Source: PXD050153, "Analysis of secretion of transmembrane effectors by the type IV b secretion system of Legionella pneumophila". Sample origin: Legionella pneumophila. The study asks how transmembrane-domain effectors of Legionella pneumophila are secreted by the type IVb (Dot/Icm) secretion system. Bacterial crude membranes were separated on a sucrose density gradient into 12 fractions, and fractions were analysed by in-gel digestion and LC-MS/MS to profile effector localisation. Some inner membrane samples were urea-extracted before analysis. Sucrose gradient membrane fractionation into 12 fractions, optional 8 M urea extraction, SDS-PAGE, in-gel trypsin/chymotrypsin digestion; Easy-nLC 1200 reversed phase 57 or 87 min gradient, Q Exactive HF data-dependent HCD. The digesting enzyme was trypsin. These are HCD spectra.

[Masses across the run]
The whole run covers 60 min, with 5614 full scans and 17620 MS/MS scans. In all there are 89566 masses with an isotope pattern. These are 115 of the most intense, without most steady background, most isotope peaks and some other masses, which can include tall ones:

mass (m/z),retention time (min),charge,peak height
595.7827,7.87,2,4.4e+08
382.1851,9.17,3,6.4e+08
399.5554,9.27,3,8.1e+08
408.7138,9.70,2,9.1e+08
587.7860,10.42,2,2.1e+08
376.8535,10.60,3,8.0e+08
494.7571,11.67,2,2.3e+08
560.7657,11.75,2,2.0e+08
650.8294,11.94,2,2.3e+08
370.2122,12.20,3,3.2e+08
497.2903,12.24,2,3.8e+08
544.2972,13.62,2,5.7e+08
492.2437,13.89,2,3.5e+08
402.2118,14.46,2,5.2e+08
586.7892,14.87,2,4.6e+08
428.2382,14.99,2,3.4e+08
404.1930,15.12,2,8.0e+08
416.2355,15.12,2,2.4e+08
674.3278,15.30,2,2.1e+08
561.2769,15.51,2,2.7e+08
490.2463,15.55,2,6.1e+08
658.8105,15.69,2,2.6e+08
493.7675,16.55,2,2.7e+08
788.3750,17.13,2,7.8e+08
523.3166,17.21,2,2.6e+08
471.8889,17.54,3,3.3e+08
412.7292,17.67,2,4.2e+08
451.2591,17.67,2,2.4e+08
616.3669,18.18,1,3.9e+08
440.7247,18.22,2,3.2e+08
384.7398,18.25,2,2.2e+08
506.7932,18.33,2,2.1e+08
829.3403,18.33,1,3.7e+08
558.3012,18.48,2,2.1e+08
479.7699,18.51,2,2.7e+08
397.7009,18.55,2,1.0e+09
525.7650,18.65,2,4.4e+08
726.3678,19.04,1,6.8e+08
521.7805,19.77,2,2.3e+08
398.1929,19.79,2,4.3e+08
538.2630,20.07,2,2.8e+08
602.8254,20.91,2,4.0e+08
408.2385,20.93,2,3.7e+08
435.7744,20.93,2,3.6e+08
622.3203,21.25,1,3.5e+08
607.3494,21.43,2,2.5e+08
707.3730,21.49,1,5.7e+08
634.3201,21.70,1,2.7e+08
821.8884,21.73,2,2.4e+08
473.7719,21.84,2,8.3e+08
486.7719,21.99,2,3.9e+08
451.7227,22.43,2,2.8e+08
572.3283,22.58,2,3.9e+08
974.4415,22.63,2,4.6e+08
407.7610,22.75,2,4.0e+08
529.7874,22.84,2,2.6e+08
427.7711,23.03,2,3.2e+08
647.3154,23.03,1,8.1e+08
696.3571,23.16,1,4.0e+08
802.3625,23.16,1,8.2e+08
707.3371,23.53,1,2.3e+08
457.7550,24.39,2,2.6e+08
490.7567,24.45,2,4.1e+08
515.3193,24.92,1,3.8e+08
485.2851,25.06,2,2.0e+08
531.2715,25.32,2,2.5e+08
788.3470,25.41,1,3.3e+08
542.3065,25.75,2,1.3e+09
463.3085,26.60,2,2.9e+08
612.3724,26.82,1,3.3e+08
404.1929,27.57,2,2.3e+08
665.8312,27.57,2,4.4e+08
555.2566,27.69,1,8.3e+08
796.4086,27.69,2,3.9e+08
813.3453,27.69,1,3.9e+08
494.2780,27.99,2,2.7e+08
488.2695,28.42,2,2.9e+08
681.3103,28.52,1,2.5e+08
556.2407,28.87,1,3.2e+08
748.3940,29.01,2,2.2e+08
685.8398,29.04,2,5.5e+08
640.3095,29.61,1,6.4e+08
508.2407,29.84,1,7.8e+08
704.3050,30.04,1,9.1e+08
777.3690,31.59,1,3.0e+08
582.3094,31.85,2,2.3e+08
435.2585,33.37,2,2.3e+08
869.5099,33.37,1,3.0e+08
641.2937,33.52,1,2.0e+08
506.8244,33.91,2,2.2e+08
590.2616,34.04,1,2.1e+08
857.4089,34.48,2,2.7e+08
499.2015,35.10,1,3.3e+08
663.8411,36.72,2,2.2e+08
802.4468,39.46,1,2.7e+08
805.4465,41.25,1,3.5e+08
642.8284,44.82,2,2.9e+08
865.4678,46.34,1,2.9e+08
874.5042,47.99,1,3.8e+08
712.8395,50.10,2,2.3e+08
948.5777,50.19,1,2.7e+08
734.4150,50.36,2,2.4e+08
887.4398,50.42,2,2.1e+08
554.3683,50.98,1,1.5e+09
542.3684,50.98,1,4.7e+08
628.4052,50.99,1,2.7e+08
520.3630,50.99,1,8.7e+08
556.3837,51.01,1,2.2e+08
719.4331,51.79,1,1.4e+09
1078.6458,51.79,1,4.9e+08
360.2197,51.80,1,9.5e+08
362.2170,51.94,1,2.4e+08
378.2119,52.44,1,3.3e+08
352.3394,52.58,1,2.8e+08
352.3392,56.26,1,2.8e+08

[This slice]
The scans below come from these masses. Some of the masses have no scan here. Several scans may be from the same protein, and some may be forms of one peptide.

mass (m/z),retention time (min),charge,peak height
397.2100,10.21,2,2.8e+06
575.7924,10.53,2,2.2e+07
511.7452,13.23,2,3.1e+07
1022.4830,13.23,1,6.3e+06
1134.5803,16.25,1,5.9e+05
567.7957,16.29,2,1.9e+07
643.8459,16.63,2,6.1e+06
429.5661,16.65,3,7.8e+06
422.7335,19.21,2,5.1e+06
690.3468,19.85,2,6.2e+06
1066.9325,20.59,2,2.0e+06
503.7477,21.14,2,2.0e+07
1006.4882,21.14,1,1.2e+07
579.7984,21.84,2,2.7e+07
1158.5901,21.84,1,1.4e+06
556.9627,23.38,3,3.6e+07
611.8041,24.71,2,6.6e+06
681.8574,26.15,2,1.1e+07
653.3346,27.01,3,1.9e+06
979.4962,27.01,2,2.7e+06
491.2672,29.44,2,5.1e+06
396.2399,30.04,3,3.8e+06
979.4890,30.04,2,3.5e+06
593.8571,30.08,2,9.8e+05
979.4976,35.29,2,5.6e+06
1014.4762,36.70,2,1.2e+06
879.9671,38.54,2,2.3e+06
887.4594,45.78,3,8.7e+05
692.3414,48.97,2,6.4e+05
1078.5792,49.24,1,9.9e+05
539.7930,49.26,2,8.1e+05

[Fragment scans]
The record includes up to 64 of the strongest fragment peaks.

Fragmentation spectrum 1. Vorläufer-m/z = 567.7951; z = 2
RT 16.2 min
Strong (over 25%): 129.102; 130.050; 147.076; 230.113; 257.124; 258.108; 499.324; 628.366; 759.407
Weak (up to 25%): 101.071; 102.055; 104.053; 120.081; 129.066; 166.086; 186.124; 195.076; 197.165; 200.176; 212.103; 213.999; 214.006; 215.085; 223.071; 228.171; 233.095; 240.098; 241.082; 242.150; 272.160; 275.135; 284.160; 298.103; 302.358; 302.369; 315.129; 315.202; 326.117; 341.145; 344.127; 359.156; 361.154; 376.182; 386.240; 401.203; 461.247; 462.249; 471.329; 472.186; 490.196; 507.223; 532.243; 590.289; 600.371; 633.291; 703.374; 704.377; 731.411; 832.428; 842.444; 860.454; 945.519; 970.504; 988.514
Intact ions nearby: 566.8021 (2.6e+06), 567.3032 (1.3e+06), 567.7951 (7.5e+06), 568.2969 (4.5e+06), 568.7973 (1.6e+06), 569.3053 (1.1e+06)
Ranking:
  KVSAIEMTQQ (confidence 0.99)
From: DotF (dotF, O54615)
Annotation:
- 101.071: immonium Q
- 102.055: immonium E
- 104.053: immonium M
- 129.066: y1-H2O
- 130.050: y1-NH3
- 147.076: y1
- 200.176: a2
- 212.103: internal-TQ-H2O
- 215.085: internal-MT-H2O
- 228.171: b2
- 230.113: internal-TQ
- 233.095: internal-MT
- 257.124: y2-H2O
- 258.108: y2-NH3
- 272.160: internal-SAI
- 275.135: y2
- 315.202: b3
- 359.156: y3-NH3
- 361.154: internal-MTQ
- 376.182: y3
- 386.240: b4
- 401.203: internal-SAIE
- 471.329: a5
- 490.196: y4-NH3
- 499.324: b5
- 507.223: y4
- 600.371: a6
- 628.366: b6
- 731.411: a7
- 759.407: b7
- 842.444: b8-H2O
- 860.454: b8
- 970.504: b9-H2O
- 988.514: b9

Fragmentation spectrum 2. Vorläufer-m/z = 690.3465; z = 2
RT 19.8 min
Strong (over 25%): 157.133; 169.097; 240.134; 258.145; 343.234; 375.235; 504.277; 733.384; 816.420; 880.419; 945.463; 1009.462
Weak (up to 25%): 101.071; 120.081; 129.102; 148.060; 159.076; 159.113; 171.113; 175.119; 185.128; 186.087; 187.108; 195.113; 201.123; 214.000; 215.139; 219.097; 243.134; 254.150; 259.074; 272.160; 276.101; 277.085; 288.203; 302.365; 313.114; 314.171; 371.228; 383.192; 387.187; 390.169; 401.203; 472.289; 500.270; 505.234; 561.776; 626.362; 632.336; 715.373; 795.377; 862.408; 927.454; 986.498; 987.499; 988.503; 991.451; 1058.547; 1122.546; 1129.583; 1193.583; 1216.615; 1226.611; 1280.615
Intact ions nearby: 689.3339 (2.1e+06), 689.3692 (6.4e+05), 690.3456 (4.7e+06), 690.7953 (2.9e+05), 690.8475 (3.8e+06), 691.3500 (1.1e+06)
Ranking:
  VSAIEM[+15.9949]TQQ[+0.9840]SLR (confidence 0.95)
From: DotF (dotF, O54615)
Annotation:
- 101.071: immonium Q
- 157.133: internal-AI-CO
- 159.076: internal-SA
- 159.113: a2
- 169.097: b2-H2O
- 175.119: y1
- 185.128: internal-AI
- 187.108: b2
- 201.123: internal-SL
- 215.139: internal-IE-CO
- 240.134: b3-H2O
- 243.134: internal-IE
- 254.150: internal-SAI-H2O
- 258.145: b3
- 259.074: internal-EM[+15.9949]-H2O
- 272.160: internal-SAI
- 277.085: internal-EM[+15.9949]
- 288.203: y2
- 314.171: internal-AIE
- 343.234: a4
- 371.228: b4
- 375.235: y3
- 390.169: internal-IEM[+15.9949]
- 401.203: internal-SAIE
- 500.270: b5
- 504.277: y4
- 505.234: y8(2+)
- 561.776: y9(2+)
- 632.336: y5
- 715.373: y6-H2O
- 733.384: y6
- 816.420: y7-CH4SO
- 862.408: y7-H2O
- 880.419: y7
- 945.463: y8-CH4SO
- 991.451: y8-H2O
- 1009.462: y8
- 1058.547: y9-CH4SO
- 1122.546: y9
- 1129.583: y10-CH4SO
- 1193.583: y10
- 1216.615: y11-CH4SO
- 1280.615: y11

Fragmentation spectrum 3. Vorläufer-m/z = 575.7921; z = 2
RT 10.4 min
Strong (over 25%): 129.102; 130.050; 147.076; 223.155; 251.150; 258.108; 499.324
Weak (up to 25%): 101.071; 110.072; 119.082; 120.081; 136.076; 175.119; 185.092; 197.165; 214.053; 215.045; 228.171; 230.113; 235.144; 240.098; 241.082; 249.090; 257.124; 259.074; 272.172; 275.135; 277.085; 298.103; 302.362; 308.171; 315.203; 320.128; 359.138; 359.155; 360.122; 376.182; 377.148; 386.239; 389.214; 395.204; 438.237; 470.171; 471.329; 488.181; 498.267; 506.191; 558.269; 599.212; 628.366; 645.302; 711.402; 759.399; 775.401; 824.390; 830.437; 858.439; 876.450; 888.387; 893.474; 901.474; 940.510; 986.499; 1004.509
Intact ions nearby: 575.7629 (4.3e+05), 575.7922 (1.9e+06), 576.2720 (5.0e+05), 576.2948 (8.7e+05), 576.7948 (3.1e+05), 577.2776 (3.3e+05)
Compared with scan 1, the neutral mass is about 15.99 Da heavier. Recurring here: that scan's b2, b3, b4, b5, b6, y1, y2 and y3. Shifted by that mass: that scan's b7 to 775.401, b8 to 876.450, b9 to 1004.509.
Ranking:
  KVSAIEM[+15.9949]TQQ (confidence 0.99)
From: DotF (dotF, O54615)
Annotation:
- 101.071: immonium Q
- 130.050: y1-NH3
- 147.076: y1
- 228.171: b2
- 257.124: y2-H2O
- 258.108: y2-NH3
- 275.135: y2
- 315.203: b3
- 359.138: internal-M[+15.9949]TQ-H2O
- 359.155: y3-NH3
- 376.182: y3
- 377.148: internal-M[+15.9949]TQ
- 386.239: b4
- 471.329: a5
- 499.324: b5
- 506.191: y4-NH3
- 628.366: b6
- 711.402: b7-CH4SO
- 775.401: b7
- 858.439: b8-H2O
- 876.450: b8
- 940.510: b9-CH4SO
- 986.499: b9-H2O
- 1004.509: b9

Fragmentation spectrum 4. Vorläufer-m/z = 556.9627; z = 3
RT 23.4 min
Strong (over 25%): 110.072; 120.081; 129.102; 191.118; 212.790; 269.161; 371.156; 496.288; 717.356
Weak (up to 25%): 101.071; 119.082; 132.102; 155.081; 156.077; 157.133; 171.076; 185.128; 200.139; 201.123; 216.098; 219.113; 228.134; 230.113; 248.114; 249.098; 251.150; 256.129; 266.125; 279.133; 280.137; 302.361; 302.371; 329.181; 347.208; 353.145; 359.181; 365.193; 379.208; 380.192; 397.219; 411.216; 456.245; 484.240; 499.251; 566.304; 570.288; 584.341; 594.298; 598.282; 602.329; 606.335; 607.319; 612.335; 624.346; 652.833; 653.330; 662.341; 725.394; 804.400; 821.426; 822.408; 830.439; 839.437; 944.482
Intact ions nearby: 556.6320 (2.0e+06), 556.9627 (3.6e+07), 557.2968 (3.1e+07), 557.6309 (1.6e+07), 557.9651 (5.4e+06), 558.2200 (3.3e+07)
Ranking: no confident match

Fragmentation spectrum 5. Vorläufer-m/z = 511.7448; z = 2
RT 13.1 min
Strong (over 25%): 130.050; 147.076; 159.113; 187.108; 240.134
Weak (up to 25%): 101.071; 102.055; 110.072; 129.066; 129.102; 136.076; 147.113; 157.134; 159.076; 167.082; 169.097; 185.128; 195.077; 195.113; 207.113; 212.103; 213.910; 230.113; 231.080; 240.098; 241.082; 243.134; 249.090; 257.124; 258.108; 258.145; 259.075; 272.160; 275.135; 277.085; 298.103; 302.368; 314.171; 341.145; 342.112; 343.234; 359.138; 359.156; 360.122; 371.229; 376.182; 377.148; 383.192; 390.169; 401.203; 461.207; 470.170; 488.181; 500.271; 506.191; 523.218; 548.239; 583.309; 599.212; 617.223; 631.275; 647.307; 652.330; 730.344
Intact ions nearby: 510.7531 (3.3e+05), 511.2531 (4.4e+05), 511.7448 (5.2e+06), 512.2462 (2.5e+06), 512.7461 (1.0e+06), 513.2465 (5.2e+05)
Against scan 3, this peptide measures about 128.09 Da lighter. Shared peaks include scan 3's y1, y2 and y3. Shifted by that mass: scan 3's b3 to 187.108 (b2 here), b4 to 258.145 (b3 here), b5 to 371.229 (b4 here), b6 to 500.271 (b5 here), b7 to 647.307 (b6 here).
Ranking:
  VSAIEM[+15.9949]TQQ (confidence 0.99)
From: DotF (dotF, O54615)
Annotation:
- 101.071: immonium Q
- 102.055: immonium E
- 129.066: y1-H2O
- 130.050: y1-NH3
- 147.076: y1
- 157.134: internal-AI-CO
- 159.076: internal-SA
- 159.113: a2
- 169.097: b2-H2O
- 185.128: internal-AI
- 187.108: b2
- 212.103: internal-TQ-H2O
- 230.113: internal-TQ
- 231.080: internal-M[+15.9949]T-H2O
- 240.134: b3-H2O
- 243.134: internal-IE
- 249.090: internal-M[+15.9949]T
- 257.124: y2-H2O
- 258.108: y2-NH3
- 258.145: b3
- 259.075: internal-EM[+15.9949]-H2O
- 272.160: internal-SAI
- 275.135: y2
- 277.085: internal-EM[+15.9949]
- 314.171: internal-AIE
- 343.234: a4
- 359.138: internal-M[+15.9949]TQ-H2O
- 359.156: y3-NH3
- 371.229: b4
- 376.182: y3
- 377.148: internal-M[+15.9949]TQ
- 390.169: internal-IEM[+15.9949]
- 401.203: internal-SAIE
- 461.207: internal-AIEM[+15.9949]
- 500.271: b5
- 506.191: y4-NH3
- 523.218: y4
- 583.309: b6-CH4SO
- 647.307: b6
- 730.344: b7-H2O

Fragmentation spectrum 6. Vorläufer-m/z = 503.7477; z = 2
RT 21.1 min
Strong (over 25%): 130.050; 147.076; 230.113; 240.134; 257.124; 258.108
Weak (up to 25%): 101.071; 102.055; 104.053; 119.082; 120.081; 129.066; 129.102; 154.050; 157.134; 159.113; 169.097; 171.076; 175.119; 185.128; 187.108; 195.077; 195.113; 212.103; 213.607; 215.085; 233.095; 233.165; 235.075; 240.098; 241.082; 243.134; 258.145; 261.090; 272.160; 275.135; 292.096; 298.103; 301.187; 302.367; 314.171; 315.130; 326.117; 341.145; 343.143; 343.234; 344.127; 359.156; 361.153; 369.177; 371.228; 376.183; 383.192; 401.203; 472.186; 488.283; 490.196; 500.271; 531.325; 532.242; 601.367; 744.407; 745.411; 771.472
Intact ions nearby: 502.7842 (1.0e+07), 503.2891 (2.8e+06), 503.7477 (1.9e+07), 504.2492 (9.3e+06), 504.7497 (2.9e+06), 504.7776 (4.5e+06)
Against scan 5, this peptide measures about 15.99 Da lighter. Shared peaks include scan 5's b2, b3, b4, b5, y1, y2 and y3.
Ranking:
  VSAIEMTQQ (confidence 0.99)
From: DotF (dotF, O54615)
Annotation:
- 101.071: immonium Q
- 102.055: immonium E
- 104.053: immonium M
- 129.066: y1-H2O
- 130.050: y1-NH3
- 147.076: y1
- 157.134: internal-AI-CO
- 159.113: a2
- 169.097: b2-H2O
- 185.128: internal-AI
- 187.108: b2
- 212.103: internal-TQ-H2O
- 215.085: internal-MT-H2O
- 230.113: internal-TQ
- 233.095: internal-MT
- 240.134: b3-H2O
- 243.134: internal-IE
- 257.124: y2-H2O
- 258.108: y2-NH3
- 258.145: b3
- 261.090: internal-EM
- 272.160: internal-SAI
- 275.135: y2
- 314.171: internal-AIE
- 343.143: internal-MTQ-H2O
- 343.234: a4
- 359.156: y3-NH3
- 361.153: internal-MTQ
- 371.228: b4
- 376.183: y3
- 401.203: internal-SAIE
- 490.196: y4-NH3
- 500.271: b5

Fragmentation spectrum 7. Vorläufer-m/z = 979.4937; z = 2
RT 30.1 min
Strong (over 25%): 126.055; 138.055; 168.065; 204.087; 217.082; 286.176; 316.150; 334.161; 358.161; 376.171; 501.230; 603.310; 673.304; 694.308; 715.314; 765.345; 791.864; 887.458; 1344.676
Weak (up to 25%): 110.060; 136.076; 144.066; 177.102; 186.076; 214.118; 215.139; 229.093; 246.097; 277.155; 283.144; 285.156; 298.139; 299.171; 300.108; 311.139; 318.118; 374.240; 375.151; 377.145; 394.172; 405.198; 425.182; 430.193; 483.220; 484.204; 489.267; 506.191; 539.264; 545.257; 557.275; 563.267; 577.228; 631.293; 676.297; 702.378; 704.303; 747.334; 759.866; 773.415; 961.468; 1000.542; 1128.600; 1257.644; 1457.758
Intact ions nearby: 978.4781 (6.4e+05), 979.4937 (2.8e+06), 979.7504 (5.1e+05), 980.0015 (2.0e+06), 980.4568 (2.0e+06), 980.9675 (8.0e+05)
Ranking:
  SEVNALSEQINAVNN[+0.9840]NIK (confidence 0.95)
From: DotF (dotF, O54615)
Annotation:
- 217.082: b2
- 285.156: internal-VNA
- 298.139: b3-H2O
- 299.171: internal-NAL
- 316.150: b3
- 374.240: y3
- 430.193: b4
- 483.220: b5-H2O
- 484.204: b5-NH3
- 489.267: y4
- 501.230: b5
- 603.310: y5
- 702.378: y6
- 773.415: y7
- 887.458: y8
- 1000.542: y9
- 1128.600: y10
- 1257.644: y11
- 1344.676: y12
- 1457.758: y13

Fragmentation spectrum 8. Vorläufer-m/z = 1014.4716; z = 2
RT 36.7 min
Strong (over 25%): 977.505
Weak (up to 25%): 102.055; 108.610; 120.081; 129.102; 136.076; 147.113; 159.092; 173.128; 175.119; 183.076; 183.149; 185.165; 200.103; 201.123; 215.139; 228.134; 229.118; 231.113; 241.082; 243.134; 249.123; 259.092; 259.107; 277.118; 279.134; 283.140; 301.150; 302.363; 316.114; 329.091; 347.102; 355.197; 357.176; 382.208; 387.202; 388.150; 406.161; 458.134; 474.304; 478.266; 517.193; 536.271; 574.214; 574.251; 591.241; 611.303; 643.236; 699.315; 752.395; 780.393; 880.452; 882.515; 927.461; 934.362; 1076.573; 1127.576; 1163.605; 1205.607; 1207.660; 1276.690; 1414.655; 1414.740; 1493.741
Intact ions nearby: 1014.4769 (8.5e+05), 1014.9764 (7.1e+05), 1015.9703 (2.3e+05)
Ranking:
  EFEEGC[+57.0215]LSVPGAYDTVVR (confidence 0.99)
From: Peptide deformylase (def_4, A0A128NM93)
Annotation:
- 102.055: a1
- 120.081: immonium F
- 136.076: immonium Y
- 173.128: internal-LS-CO
- 175.119: y1
- 201.123: internal-LS
- 241.082: internal-EE-H2O
- 249.123: a2
- 259.092: internal-EE
- 259.107: b2-H2O
- 277.118: b2
- 316.114: internal-EEG
- 329.091: internal-EGC[+57.0215]-H2O
- 347.102: internal-EGC[+57.0215]
- 388.150: b3-H2O
- 406.161: b3
- 474.304: y4
- 517.193: b4-H2O
- 574.214: b5-H2O
- 752.395: y6
- 880.452: y8
- 934.362: b8-H2O
- 977.505: y9
- 1076.573: y10
- 1163.605: y11
- 1276.690: y12
- 1493.741: y14

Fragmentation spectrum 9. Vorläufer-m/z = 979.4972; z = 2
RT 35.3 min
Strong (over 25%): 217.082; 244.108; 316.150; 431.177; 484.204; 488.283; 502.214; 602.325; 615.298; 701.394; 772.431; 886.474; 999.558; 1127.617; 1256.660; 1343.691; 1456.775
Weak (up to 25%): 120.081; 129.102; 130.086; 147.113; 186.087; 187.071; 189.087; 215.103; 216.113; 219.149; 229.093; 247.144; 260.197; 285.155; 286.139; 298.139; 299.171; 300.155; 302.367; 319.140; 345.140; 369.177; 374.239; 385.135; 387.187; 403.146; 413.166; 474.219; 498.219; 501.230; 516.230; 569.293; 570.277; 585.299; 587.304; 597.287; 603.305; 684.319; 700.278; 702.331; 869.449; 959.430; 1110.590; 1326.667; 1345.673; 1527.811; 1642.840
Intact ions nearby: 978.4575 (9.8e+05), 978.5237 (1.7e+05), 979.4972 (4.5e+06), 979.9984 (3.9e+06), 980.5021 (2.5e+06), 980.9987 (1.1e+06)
Same precursor as scan 7, but 5 min later. A modification may sit on another residue here, which would move the fragments between the two sites. Recurring here: scan 7's b2, b3 and y3.
Ranking:
  SEVN[+0.9840]ALSEQINAVNNNIK (confidence 0.99)
From: DotF (dotF, O54615)
Annotation:
- 129.102: y1-H2O
- 130.086: y1-NH3
- 147.113: y1
- 186.087: internal-NA
- 187.071: internal-N[+0.9840]A
- 189.087: a2
- 215.103: internal-VN[+0.9840]
- 217.082: b2
- 229.093: internal-NN
- 260.197: y2
- 285.155: internal-NAV
- 286.139: internal-VN[+0.9840]A
- 298.139: b3-H2O
- 299.171: internal-INA
- 300.155: internal-N[+0.9840]AL
- 316.150: b3
- 345.140: internal-SEQ
- 374.239: y3
- 387.187: internal-N[+0.9840]ALS
- 413.166: b4-H2O
- 431.177: b4
- 474.219: a5
- 484.204: b5-H2O
- 488.283: y4
- 502.214: b5
- 585.299: y5-NH3
- 587.304: a6
- 597.287: b6-H2O
- 602.325: y5
- 615.298: b6
- 684.319: b7-H2O
- 701.394: y6
- 702.331: b7
- 772.431: y7
- 869.449: y8-NH3
- 886.474: y8
- 959.430: b9
- 999.558: y9
- 1110.590: y10-NH3
- 1127.617: y10
- 1256.660: y11
- 1326.667: y12-NH3
- 1343.691: y12
- 1456.775: y13
- 1527.811: y14
- 1642.840: y15

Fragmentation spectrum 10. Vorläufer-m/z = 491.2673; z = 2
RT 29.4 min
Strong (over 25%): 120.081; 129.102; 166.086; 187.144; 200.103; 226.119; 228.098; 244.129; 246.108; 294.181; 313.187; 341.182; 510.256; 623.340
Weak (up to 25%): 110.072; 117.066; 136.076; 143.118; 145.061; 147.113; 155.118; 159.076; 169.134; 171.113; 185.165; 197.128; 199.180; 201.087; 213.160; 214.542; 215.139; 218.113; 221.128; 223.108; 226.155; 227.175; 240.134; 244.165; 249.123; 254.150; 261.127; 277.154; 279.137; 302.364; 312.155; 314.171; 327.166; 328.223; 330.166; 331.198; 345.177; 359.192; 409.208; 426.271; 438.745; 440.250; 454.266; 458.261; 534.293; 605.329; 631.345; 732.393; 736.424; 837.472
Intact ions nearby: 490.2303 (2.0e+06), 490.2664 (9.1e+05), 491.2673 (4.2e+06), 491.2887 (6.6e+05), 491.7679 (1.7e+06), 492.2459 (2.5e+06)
Ranking:
  SGTLLTDKF (confidence 0.99)
From: Murein L,D-transpeptidase catalytic domain family protein (JBJ86_10555, A0AAN5PI02)
Annotation:
- 117.066: a2
- 120.081: immonium F
- 145.061: b2
- 159.076: internal-GT
- 166.086: y1
- 187.144: internal-TL-CO
- 197.128: internal-TL-H2O
- 199.180: internal-LL-CO
- 215.139: internal-TL
- 218.113: a3
- 227.175: internal-LL
- 228.098: b3-H2O
- 244.129: internal-DK
- 246.108: b3
- 277.154: y2-NH3
- 294.181: y2
- 312.155: internal-LTD-H2O
- 327.166: internal-TDK-H2O
- 328.223: internal-TLL
- 330.166: internal-LTD
- 331.198: a4
- 341.182: b4-H2O
- 345.177: internal-TDK
- 359.192: b4
- 409.208: y3
- 438.745: y8-H2O(2+)
- 454.266: b5-H2O
- 458.261: internal-LTDK
- 510.256: y4
- 605.329: y5-H2O
- 623.340: y5
- 736.424: y6
- 837.472: y7

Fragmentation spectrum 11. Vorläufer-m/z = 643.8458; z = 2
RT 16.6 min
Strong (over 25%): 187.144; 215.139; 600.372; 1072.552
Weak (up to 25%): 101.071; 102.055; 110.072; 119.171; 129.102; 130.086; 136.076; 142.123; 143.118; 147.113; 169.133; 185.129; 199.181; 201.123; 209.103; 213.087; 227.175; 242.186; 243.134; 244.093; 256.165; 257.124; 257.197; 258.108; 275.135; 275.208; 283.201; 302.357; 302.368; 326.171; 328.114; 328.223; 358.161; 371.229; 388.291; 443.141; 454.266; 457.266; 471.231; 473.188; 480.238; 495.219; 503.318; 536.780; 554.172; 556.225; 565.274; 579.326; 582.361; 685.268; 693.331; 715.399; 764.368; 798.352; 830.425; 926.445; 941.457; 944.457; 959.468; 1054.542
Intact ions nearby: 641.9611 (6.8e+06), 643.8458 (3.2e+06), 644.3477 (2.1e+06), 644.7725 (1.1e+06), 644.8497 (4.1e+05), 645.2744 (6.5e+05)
Ranking:
  TIIEDDPDLKK (confidence 0.99)
From: DotF (dotF, O54615)
Annotation:
- 102.055: immonium E
- 129.102: y1-H2O
- 130.086: y1-NH3
- 147.113: y1
- 187.144: a2
- 199.181: internal-II-CO
- 213.087: internal-DP
- 215.139: b2
- 227.175: internal-II
- 242.186: internal-LK
- 243.134: internal-IE
- 257.197: y2-H2O
- 275.208: y2
- 326.171: internal-PDL
- 328.114: internal-DDP
- 328.223: b3
- 358.161: internal-IED
- 388.291: y3
- 443.141: internal-DDPD
- 454.266: internal-PDLK
- 457.266: b4
- 471.231: y8-H2O(2+)
- 473.188: internal-IEDD
- 480.238: y8(2+)
- 503.318: y4
- 536.780: y9(2+)
- 582.361: y5-H2O
- 600.372: y5
- 715.399: y6
- 830.425: y7
- 941.457: y8-H2O
- 959.468: y8
- 1054.542: y9-H2O
- 1072.552: y9

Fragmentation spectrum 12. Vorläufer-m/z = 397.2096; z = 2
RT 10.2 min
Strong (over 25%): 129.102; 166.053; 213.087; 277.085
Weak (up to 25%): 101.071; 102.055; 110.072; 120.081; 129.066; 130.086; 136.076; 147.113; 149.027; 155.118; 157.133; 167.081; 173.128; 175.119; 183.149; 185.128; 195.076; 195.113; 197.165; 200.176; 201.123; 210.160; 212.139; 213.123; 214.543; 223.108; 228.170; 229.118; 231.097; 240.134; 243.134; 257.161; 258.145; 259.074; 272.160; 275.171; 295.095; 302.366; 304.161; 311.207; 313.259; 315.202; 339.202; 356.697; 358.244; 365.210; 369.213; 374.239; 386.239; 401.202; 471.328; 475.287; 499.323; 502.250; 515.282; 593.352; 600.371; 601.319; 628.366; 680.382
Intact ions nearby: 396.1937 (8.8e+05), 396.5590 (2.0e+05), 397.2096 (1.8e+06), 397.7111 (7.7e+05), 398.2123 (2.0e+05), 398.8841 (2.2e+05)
Relative to scan 3, this peptide measures about 357.16 Da lighter. Recurring here: that scan's b2, b3, b4, b5 and b6.
Ranking:
  KVSAIEM[+15.9949] (confidence 0.99)
From: DotF (dotF, O54615)
Annotation:
- 102.055: immonium E
- 166.053: y1
- 200.176: a2
- 210.160: b2-H2O
- 228.170: b2
- 231.097: y2-CH4SO
- 240.134: internal-VSA-H2O
- 258.145: internal-VSA
- 272.160: internal-SAI
- 277.085: y2-H2O
- 295.095: y2
- 315.202: b3
- 358.244: a4
- 365.210: p-CH4SO(2+)
- 369.213: b4-NH3
- 386.239: b4
- 401.202: internal-SAIE
- 471.328: a5
- 499.323: b5
- 502.250: y5-CH4SO
- 600.371: a6
- 601.319: y6-CH4SO
- 628.366: b6

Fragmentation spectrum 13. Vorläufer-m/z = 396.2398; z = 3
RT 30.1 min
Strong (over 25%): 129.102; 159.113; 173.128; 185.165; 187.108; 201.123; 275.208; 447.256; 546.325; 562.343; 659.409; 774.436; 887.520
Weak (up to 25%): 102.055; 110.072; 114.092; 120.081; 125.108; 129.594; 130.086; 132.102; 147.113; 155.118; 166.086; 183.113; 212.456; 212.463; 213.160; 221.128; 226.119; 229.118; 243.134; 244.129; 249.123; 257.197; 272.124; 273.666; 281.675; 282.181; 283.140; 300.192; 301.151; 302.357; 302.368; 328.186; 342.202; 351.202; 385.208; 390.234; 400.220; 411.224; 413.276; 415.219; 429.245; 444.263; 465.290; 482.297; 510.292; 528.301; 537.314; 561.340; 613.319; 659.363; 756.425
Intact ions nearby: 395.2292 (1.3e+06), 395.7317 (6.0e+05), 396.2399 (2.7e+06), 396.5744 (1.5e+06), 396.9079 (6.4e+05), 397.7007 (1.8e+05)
Ranking:
  LSVIDIVGDKK (confidence 0.99)
From: Peptide deformylase (def_4, A0A128NM93)
Annotation:
- 129.102: y1-H2O
- 129.594: y2-NH3(2+)
- 130.086: y1-NH3
- 147.113: y1
- 173.128: a2
- 183.113: b2-H2O
- 185.165: internal-VI-CO
- 187.108: y3-NH3(2+)
- 201.123: b2
- 213.160: internal-VI
- 229.118: internal-ID
- 244.129: internal-DK
- 257.197: y2-H2O
- 272.124: internal-VGD
- 273.666: y5(2+)
- 275.208: y2
- 282.181: b3-H2O
- 300.192: b3
- 301.151: internal-GDK
- 328.186: internal-VID
- 342.202: internal-IDI
- 385.208: internal-DIVG
- 390.234: y3
- 400.220: internal-VGDK
- 413.276: b4
- 415.219: internal-SVID
- 429.245: y4-H2O
- 444.263: y8(2+)
- 447.256: y4
- 510.292: b5-H2O
- 528.301: b5
- 537.314: y10(2+)
- 546.325: y5
- 659.409: y6
- 756.425: y7-H2O
- 774.436: y7
- 887.520: y8

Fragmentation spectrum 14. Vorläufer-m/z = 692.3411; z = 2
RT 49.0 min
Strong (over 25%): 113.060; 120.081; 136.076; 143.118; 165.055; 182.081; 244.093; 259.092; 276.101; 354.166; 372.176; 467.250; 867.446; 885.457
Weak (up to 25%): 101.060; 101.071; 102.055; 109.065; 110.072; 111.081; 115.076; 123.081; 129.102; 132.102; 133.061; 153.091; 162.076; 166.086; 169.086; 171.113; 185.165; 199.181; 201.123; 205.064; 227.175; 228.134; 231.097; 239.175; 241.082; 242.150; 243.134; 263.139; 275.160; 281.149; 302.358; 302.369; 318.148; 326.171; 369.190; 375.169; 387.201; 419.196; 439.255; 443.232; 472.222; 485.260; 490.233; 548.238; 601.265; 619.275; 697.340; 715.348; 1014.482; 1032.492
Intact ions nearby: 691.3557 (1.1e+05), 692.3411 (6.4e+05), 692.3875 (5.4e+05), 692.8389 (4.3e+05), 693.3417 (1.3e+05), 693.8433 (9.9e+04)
Ranking:
  EELLETLGM[+15.9949]AVY (confidence 0.99)
From: Carboxymuconolactone decarboxylase family protein (JBJ86_08920, A0A130ZZ98)
Annotation:
- 102.055: a1
- 136.076: immonium Y
- 182.081: y1
- 231.097: a2
- 241.082: b2-H2O
- 259.092: b2
- 263.139: y2-H2O
- 276.101: internal-GM[+15.9949]A
- 281.149: y2
- 318.148: internal-LGM[+15.9949]
- 354.166: b3-H2O
- 372.176: b3
- 375.169: internal-GM[+15.9949]AV
- 419.196: internal-TLGM[+15.9949]
- 467.250: b4-H2O
- 485.260: b4
- 697.340: b6-H2O
- 715.348: b6
- 867.446: b8-H2O
- 885.457: b8
- 1014.482: b9-H2O
- 1032.492: b9

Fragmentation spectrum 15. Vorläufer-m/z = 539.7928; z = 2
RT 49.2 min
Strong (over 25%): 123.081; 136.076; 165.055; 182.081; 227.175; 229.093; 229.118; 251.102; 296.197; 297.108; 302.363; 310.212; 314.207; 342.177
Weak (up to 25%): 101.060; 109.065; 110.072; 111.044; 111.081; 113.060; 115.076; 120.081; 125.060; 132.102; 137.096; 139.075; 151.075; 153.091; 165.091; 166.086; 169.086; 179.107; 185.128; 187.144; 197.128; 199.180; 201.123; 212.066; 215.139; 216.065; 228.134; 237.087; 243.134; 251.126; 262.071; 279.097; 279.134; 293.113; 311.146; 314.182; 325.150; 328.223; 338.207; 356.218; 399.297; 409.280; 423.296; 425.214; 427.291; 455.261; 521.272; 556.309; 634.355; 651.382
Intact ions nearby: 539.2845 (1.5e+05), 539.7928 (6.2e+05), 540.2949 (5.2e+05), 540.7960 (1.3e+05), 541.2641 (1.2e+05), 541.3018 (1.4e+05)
Ranking:
  NNILTIIDY (confidence 0.99)
From: Murein L,D-transpeptidase catalytic domain family protein (JBJ86_10555, A0AAN5PI02)
Annotation:
- 136.076: immonium Y
- 182.081: y1
- 212.066: b2-NH3
- 229.093: b2
- 279.097: y2-H2O
- 297.108: y2
- 310.212: internal-ILT-H2O
- 314.182: a3
- 325.150: b3-NH3
- 328.223: internal-ILT
- 342.177: b3
- 455.261: b4
- 556.309: b5
- 651.382: b6-H2O

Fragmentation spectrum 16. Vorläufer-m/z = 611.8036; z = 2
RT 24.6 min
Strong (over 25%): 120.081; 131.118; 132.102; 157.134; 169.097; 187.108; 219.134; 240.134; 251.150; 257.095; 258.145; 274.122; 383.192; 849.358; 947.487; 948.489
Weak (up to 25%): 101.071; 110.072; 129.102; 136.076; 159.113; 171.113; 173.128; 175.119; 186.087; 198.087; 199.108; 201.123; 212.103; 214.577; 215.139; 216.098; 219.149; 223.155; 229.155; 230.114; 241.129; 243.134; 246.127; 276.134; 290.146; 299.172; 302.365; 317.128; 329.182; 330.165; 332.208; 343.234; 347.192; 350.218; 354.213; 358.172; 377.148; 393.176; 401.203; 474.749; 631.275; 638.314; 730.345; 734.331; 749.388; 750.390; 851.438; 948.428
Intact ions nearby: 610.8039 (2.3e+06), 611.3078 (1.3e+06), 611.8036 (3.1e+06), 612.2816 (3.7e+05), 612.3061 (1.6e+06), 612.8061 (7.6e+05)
Compared with scan 5, the neutral mass is about 200.12 Da heavier. Recurring here: that scan's b2 and b3. Shifted by that mass: scan 5's y1 to 347.192 (y3 here).
Ranking:
  VSAIEM[+15.9949]TQQSL (confidence 0.99)
From: DotF (dotF, O54615)
Annotation:
- 101.071: immonium Q
- 132.102: y1
- 159.113: a2
- 169.097: b2-H2O
- 187.108: b2
- 201.123: y2-H2O
- 219.134: y2
- 240.134: b3-H2O
- 258.145: b3
- 329.182: y3-H2O
- 330.165: y3-NH3
- 347.192: y3
- 358.172: internal-TQQ
- 377.148: internal-M[+15.9949]TQ
- 401.203: internal-SAIE
- 730.345: b7-H2O
- 948.428: y8-NH3

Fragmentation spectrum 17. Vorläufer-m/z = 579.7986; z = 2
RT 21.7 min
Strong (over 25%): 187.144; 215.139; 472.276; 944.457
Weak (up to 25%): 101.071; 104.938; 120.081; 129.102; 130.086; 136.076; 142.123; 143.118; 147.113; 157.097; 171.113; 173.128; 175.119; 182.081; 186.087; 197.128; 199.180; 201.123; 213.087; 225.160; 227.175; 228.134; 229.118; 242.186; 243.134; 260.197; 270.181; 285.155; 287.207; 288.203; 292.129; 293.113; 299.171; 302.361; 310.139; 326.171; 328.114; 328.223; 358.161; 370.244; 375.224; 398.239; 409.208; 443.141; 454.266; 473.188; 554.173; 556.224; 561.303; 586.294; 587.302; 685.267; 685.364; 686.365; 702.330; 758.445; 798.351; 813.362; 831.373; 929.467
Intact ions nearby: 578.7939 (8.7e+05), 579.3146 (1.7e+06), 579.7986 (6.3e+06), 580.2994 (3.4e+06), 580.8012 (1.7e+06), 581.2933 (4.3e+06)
Against scan 11, the neutral mass is about 128.09 Da lighter. Recurring here: that scan's b2, b3 and y1. Shifted by that mass: that scan's y3 to 260.197 (y2 here), y4 to 375.224 (y3 here), y5 to 472.276 (y4 here), y6 to 587.302 (y5 here), y7 to 702.330 (y6 here).
Ranking:
  TIIEDDPDLK (confidence 0.99)
From: DotF (dotF, O54615)
Annotation:
- 129.102: y1-H2O
- 130.086: y1-NH3
- 147.113: y1
- 187.144: a2
- 197.128: b2-H2O
- 199.180: internal-II-CO
- 201.123: internal-DL-CO
- 213.087: internal-DP
- 215.139: b2
- 227.175: internal-II
- 229.118: internal-DL
- 242.186: y2-H2O
- 243.134: internal-IE
- 260.197: y2
- 326.171: internal-PDL
- 328.114: internal-DDP
- 328.223: b3
- 358.161: internal-IED
- 375.224: y3
- 443.141: internal-DDPD
- 454.266: y4-H2O
- 472.276: y4
- 473.188: internal-IEDD
- 587.302: y5
- 702.330: y6
- 813.362: y7-H2O
- 831.373: y7
- 944.457: y8

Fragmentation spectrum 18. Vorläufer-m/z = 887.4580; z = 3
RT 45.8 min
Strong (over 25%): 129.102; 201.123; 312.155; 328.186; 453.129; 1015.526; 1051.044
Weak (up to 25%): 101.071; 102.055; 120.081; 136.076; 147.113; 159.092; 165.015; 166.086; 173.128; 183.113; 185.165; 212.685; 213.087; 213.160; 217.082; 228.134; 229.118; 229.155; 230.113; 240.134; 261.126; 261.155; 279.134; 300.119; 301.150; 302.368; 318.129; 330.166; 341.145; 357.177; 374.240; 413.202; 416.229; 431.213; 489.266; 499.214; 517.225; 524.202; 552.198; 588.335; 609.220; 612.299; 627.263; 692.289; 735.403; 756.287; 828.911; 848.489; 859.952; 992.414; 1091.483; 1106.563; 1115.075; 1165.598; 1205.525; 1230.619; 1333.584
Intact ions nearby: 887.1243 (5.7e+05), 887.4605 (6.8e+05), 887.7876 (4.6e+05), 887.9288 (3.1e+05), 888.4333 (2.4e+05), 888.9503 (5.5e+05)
Ranking:
  LSETQAPVDDEIREDILFVDLNK selected as M+1 (confidence 0.99)
From: Murein L,D-transpeptidase catalytic domain family protein (JBJ86_10555, A0AAN5PI02)
Annotation:
- 101.071: immonium Q
- 102.055: immonium E
- 120.081: immonium F
- 129.102: y1-H2O
- 147.113: y1
- 173.128: a2
- 183.113: b2-H2O
- 201.123: b2
- 217.082: internal-SE
- 228.134: internal-LN
- 229.118: internal-DI
- 230.113: internal-TQ
- 261.155: y2
- 300.119: internal-SET-H2O
- 301.150: internal-TQA
- 312.155: b3-H2O
- 318.129: internal-SET
- 328.186: internal-VDL
- 330.166: b3
- 374.240: y3
- 413.202: b4-H2O
- 431.213: b4
- 489.266: y4
- 588.335: y5
- 612.299: b6-H2O
- 735.403: y6
- 848.489: y7
- 859.952: y14(2+)
- 1015.526: y17(2+)
- 1051.044: y18(2+)
- 1106.563: y19-NH3(2+)
- 1115.075: y19(2+)
- 1165.598: y20(2+)

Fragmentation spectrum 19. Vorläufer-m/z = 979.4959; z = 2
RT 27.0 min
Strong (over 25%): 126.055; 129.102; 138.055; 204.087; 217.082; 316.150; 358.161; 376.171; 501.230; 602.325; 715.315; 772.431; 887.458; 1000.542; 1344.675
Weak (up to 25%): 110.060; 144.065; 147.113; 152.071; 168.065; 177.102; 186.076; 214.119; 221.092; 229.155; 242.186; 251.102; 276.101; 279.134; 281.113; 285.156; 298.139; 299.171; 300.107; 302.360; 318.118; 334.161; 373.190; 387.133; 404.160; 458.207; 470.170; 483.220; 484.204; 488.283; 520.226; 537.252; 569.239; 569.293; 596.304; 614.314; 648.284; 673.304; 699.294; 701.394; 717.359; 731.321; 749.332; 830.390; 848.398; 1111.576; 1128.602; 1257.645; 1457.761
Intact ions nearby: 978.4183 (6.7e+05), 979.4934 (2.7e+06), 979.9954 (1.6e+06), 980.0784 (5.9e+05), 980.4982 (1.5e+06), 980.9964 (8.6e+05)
Same precursor as scan 9, but 8 min earlier. A modification may sit on another residue here, which would move the fragments between the two sites. Shared peaks include scan 9's b2, b3, y1, y4, y5, y6 and y7.
Ranking:
  SEVNALSEQIN[+0.9840]AVNNNIK (confidence 0.99)
From: DotF (dotF, O54615)
Annotation:
- 129.102: y1-H2O
- 147.113: y1
- 217.082: b2
- 242.186: y2-H2O
- 285.156: internal-VNA
- 298.139: b3-H2O
- 299.171: internal-NAL
- 316.150: b3
- 483.220: b5-H2O
- 484.204: b5-NH3
- 488.283: y4
- 501.230: b5
- 596.304: b6-H2O
- 602.325: y5
- 614.314: b6
- 701.394: y6
- 772.431: y7
- 830.390: b8
- 887.458: y8
- 1000.542: y9
- 1111.576: y10-NH3
- 1128.602: y10
- 1257.645: y11
- 1344.675: y12
- 1457.761: y13

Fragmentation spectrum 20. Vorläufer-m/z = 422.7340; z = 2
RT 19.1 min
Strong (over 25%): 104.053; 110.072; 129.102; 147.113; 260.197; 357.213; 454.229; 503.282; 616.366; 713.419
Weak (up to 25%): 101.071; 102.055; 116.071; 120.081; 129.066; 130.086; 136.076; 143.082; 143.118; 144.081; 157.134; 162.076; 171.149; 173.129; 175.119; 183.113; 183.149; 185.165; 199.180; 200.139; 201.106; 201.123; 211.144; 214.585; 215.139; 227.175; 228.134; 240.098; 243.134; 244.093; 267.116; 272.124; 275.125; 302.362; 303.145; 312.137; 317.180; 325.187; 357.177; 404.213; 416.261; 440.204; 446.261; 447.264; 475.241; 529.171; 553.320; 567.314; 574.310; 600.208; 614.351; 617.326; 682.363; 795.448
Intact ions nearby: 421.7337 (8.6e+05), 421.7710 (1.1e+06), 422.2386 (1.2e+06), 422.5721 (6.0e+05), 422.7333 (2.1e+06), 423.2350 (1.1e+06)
Ranking:
  MPLNEIK (confidence 0.98)
From: Murein L,D-transpeptidase catalytic domain family protein (JBJ86_10555, A0AAN5PI02)
Annotation:
- 102.055: immonium E
- 104.053: immonium M
- 129.102: y1-H2O
- 130.086: y1-NH3
- 147.113: y1
- 201.106: a2
- 260.197: y2
- 325.187: internal-PLN
- 357.177: internal-LNE
- 357.213: y6(2+)
- 454.229: internal-PLNE
- 503.282: y4
- 567.314: internal-PLNEI
- 616.366: y5
- 713.419: y6
Likely interfering peptide: IVEQIEHQIR/3 at m/z 422.24, with y1 175.119, y3 416.261, y4 553.320, y5 682.363, y6 795.448

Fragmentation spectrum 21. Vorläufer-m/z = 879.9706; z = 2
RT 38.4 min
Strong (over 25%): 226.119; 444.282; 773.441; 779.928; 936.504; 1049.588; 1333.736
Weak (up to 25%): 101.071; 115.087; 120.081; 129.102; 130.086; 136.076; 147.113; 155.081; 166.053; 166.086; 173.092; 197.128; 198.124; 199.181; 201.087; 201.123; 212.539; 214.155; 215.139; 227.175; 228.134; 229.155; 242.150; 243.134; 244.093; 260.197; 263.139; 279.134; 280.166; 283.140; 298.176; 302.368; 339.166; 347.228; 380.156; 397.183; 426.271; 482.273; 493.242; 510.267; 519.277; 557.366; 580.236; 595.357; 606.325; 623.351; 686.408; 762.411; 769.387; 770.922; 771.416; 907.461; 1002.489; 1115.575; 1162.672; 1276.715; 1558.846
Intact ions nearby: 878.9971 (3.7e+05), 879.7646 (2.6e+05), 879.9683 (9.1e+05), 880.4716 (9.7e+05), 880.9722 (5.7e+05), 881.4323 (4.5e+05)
Ranking:
  AEPQGNLLYSEIPSIK (confidence 0.99)
From: Murein L,D-transpeptidase catalytic domain family protein (JBJ86_10555, A0AAN5PI02)
Annotation:
- 101.071: immonium Q
- 129.102: y1-H2O
- 130.086: y1-NH3
- 136.076: immonium Y
- 147.113: y1
- 173.092: a2
- 198.124: internal-PQ-CO
- 199.181: internal-LL-CO
- 201.087: b2
- 201.123: internal-SI
- 215.139: internal-EI-CO
- 226.119: internal-PQ
- 227.175: internal-LL
- 228.134: internal-NL
- 243.134: internal-EI
- 260.197: y2
- 280.166: internal-IPS-H2O
- 283.140: internal-PQG
- 298.176: internal-IPS
- 347.228: y3
- 397.183: internal-PQGN
- 426.271: y4-H2O
- 444.282: y4
- 510.267: internal-PQGNL
- 557.366: y5
- 580.236: b6-NH3
- 623.351: internal-PQGNLL
- 686.408: y6
- 770.922: y14-H2O(2+)
- 771.416: y14-NH3(2+)
- 773.441: y7
- 779.928: y14(2+)
- 936.504: y8
- 1049.588: y9
- 1162.672: y10
- 1276.715: y11
- 1333.736: y12
- 1558.846: y14

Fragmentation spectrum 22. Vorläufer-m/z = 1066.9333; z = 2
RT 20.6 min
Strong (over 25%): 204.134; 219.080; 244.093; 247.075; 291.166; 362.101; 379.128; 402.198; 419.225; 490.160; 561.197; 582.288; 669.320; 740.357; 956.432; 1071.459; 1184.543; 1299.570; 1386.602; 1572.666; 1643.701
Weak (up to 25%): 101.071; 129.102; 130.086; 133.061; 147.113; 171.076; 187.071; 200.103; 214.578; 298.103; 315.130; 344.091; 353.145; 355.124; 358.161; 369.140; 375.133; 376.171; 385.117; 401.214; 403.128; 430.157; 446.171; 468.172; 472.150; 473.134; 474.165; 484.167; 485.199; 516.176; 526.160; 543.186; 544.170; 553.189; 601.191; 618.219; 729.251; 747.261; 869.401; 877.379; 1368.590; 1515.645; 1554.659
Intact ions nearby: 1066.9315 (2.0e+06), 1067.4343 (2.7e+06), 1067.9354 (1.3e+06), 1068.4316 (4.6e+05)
Ranking:
  DMDQAGESDLDSEASYQSGK (confidence 0.99)
From: DotF (dotF, O54615)
Annotation:
- 101.071: immonium Q
- 129.102: y1-H2O
- 130.086: y1-NH3
- 147.113: y1
- 187.071: internal-GE
- 200.103: internal-QA
- 204.134: y2
- 219.080: a2
- 244.093: internal-DQ
- 247.075: b2
- 291.166: y3
- 315.130: internal-DQA
- 344.091: b3-H2O
- 362.101: b3
- 375.133: internal-MDQ
- 401.214: y4-H2O
- 402.198: y4-NH3
- 419.225: y4
- 446.171: internal-MDQA
- 472.150: b4-H2O
- 473.134: b4-NH3
- 490.160: b4
- 543.186: b5-H2O
- 544.170: b5-NH3
- 561.197: b5
- 582.288: y5
- 601.191: b6-NH3
- 618.219: b6
- 669.320: y6
- 729.251: b7-H2O
- 740.357: y7
- 747.261: b7
- 869.401: y8
- 877.379: y17-H2O(2+)
- 956.432: y9
- 1071.459: y10
- 1184.543: y11
- 1299.570: y12
- 1368.590: y13-H2O
- 1386.602: y13
- 1515.645: y14
- 1554.659: y15-H2O
- 1572.666: y15
- 1643.701: y16

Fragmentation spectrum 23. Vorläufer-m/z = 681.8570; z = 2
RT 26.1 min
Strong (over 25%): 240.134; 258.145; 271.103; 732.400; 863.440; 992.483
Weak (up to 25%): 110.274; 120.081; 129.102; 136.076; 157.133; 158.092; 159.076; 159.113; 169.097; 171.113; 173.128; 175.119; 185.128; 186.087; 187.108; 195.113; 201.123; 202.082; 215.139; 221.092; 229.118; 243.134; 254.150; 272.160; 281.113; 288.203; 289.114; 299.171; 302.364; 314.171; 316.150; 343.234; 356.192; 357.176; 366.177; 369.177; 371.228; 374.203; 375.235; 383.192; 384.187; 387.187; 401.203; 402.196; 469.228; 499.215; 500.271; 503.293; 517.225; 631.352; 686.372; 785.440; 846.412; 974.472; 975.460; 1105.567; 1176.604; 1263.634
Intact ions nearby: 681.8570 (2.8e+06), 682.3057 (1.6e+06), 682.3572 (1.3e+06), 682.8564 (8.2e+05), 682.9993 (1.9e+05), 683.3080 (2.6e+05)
Relative to scan 6, this peptide measures about 356.22 Da heavier. The peaks in common include that scan's b2, b3, b4 and b5. Moved by the same mass: scan 6's y1 to 503.293 (y4 here), y2 to 631.352 (y5 here), y3 to 732.400 (y6 here).
Ranking:
  VSAIEMTQQSLR (confidence 0.99)
From: DotF (dotF, O54615)
Annotation:
- 157.133: internal-AI-CO
- 158.092: y1-NH3
- 159.076: internal-SA
- 159.113: a2
- 169.097: b2-H2O
- 173.128: internal-SL-CO
- 175.119: y1
- 185.128: internal-AI
- 187.108: b2
- 201.123: internal-SL
- 215.139: internal-IE-CO
- 240.134: b3-H2O
- 243.134: internal-IE
- 254.150: internal-SAI-H2O
- 258.145: b3
- 272.160: internal-SAI
- 288.203: y2
- 314.171: internal-AIE
- 343.234: a4
- 371.228: b4
- 375.235: y3
- 401.203: internal-SAIE
- 500.271: b5
- 503.293: y4
- 631.352: y5
- 732.400: y6
- 846.412: y7-NH3
- 863.440: y7
- 974.472: y8-H2O
- 975.460: y8-NH3
- 992.483: y8
- 1105.567: y9
- 1176.604: y10
- 1263.634: y11

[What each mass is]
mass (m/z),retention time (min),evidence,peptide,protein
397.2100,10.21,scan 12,KVSAIEM[+15.9949],dotF
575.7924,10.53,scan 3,KVSAIEM[+15.9949]TQQ,dotF
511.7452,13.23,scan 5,VSAIEM[+15.9949]TQQ,dotF
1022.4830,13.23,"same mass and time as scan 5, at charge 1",VSAIEM[+15.9949]TQQ,dotF
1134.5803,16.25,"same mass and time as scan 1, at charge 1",KVSAIEMTQQ,dotF
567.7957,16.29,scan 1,KVSAIEMTQQ,dotF
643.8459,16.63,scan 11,TIIEDDPDLKK,dotF
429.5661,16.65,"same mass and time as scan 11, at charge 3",TIIEDDPDLKK,dotF
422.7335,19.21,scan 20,MPLNEIK,"Murein L,D-transpeptidase catalytic domain family protein (A0AAN5PI02)"
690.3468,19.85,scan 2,VSAIEM[+15.9949]TQQ[+0.9840]SLR,dotF
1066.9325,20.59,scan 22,DMDQAGESDLDSEASYQSGK,dotF
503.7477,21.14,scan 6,VSAIEMTQQ,dotF
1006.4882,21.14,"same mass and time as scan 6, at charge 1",VSAIEMTQQ,dotF
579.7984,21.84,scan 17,TIIEDDPDLK,dotF
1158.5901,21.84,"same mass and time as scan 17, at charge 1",TIIEDDPDLK,dotF
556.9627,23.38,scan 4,unassigned,-
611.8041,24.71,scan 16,VSAIEM[+15.9949]TQQSL,dotF
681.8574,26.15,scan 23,VSAIEMTQQSLR,dotF
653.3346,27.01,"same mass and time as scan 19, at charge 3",SEVNALSEQIN[+0.9840]AVNNNIK,dotF
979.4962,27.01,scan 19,SEVNALSEQIN[+0.9840]AVNNNIK,dotF
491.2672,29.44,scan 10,SGTLLTDKF,"Murein L,D-transpeptidase catalytic domain family protein (A0AAN5PI02)"
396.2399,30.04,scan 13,LSVIDIVGDKK,Peptide deformylase (A0A128NM93)
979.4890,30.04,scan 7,SEVNALSEQINAVNN[+0.9840]NIK,dotF
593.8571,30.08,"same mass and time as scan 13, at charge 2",LSVIDIVGDKK,Peptide deformylase (A0A128NM93)
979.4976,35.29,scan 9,SEVN[+0.9840]ALSEQINAVNNNIK,dotF
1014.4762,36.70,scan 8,EFEEGC[+57.0215]LSVPGAYDTVVR,Peptide deformylase (A0A128NM93)
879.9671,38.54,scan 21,AEPQGNLLYSEIPSIK,"Murein L,D-transpeptidase catalytic domain family protein (A0AAN5PI02)"
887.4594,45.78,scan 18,LSETQAPVDDEIREDILFVDLNK selected as M+1,"Murein L,D-transpeptidase catalytic domain family protein (A0AAN5PI02)"
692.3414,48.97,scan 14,EELLETLGM[+15.9949]AVY,Carboxymuconolactone decarboxylase family protein (A0A130ZZ98)
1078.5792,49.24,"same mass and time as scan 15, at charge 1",NNILTIIDY,"Murein L,D-transpeptidase catalytic domain family protein (A0AAN5PI02)"
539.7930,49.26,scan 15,NNILTIIDY,"Murein L,D-transpeptidase catalytic domain family protein (A0AAN5PI02)"

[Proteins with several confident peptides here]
- Scans 1, 2, 3, 5, 6, 7, 9, 11, 12, 16, 17, 19, 22 and 23: 9 peptides of DotF (dotF, O54615). These scans cover residues 21-40 and 116-157 of its 269 residues.
- Scans 8 and 13: 2 peptides of Peptide deformylase (def_4, A0A128NM93). These scans cover residues 58-68 and 86-103 of its 170 residues.
- Scans 10, 15, 18, 20 and 21: 5 peptides of Murein L,D-transpeptidase catalytic domain family protein (JBJ86_10555, A0AAN5PI02). These scans cover residues 26-48, 81-89, 120-128 and 251-273 of its 407 residues.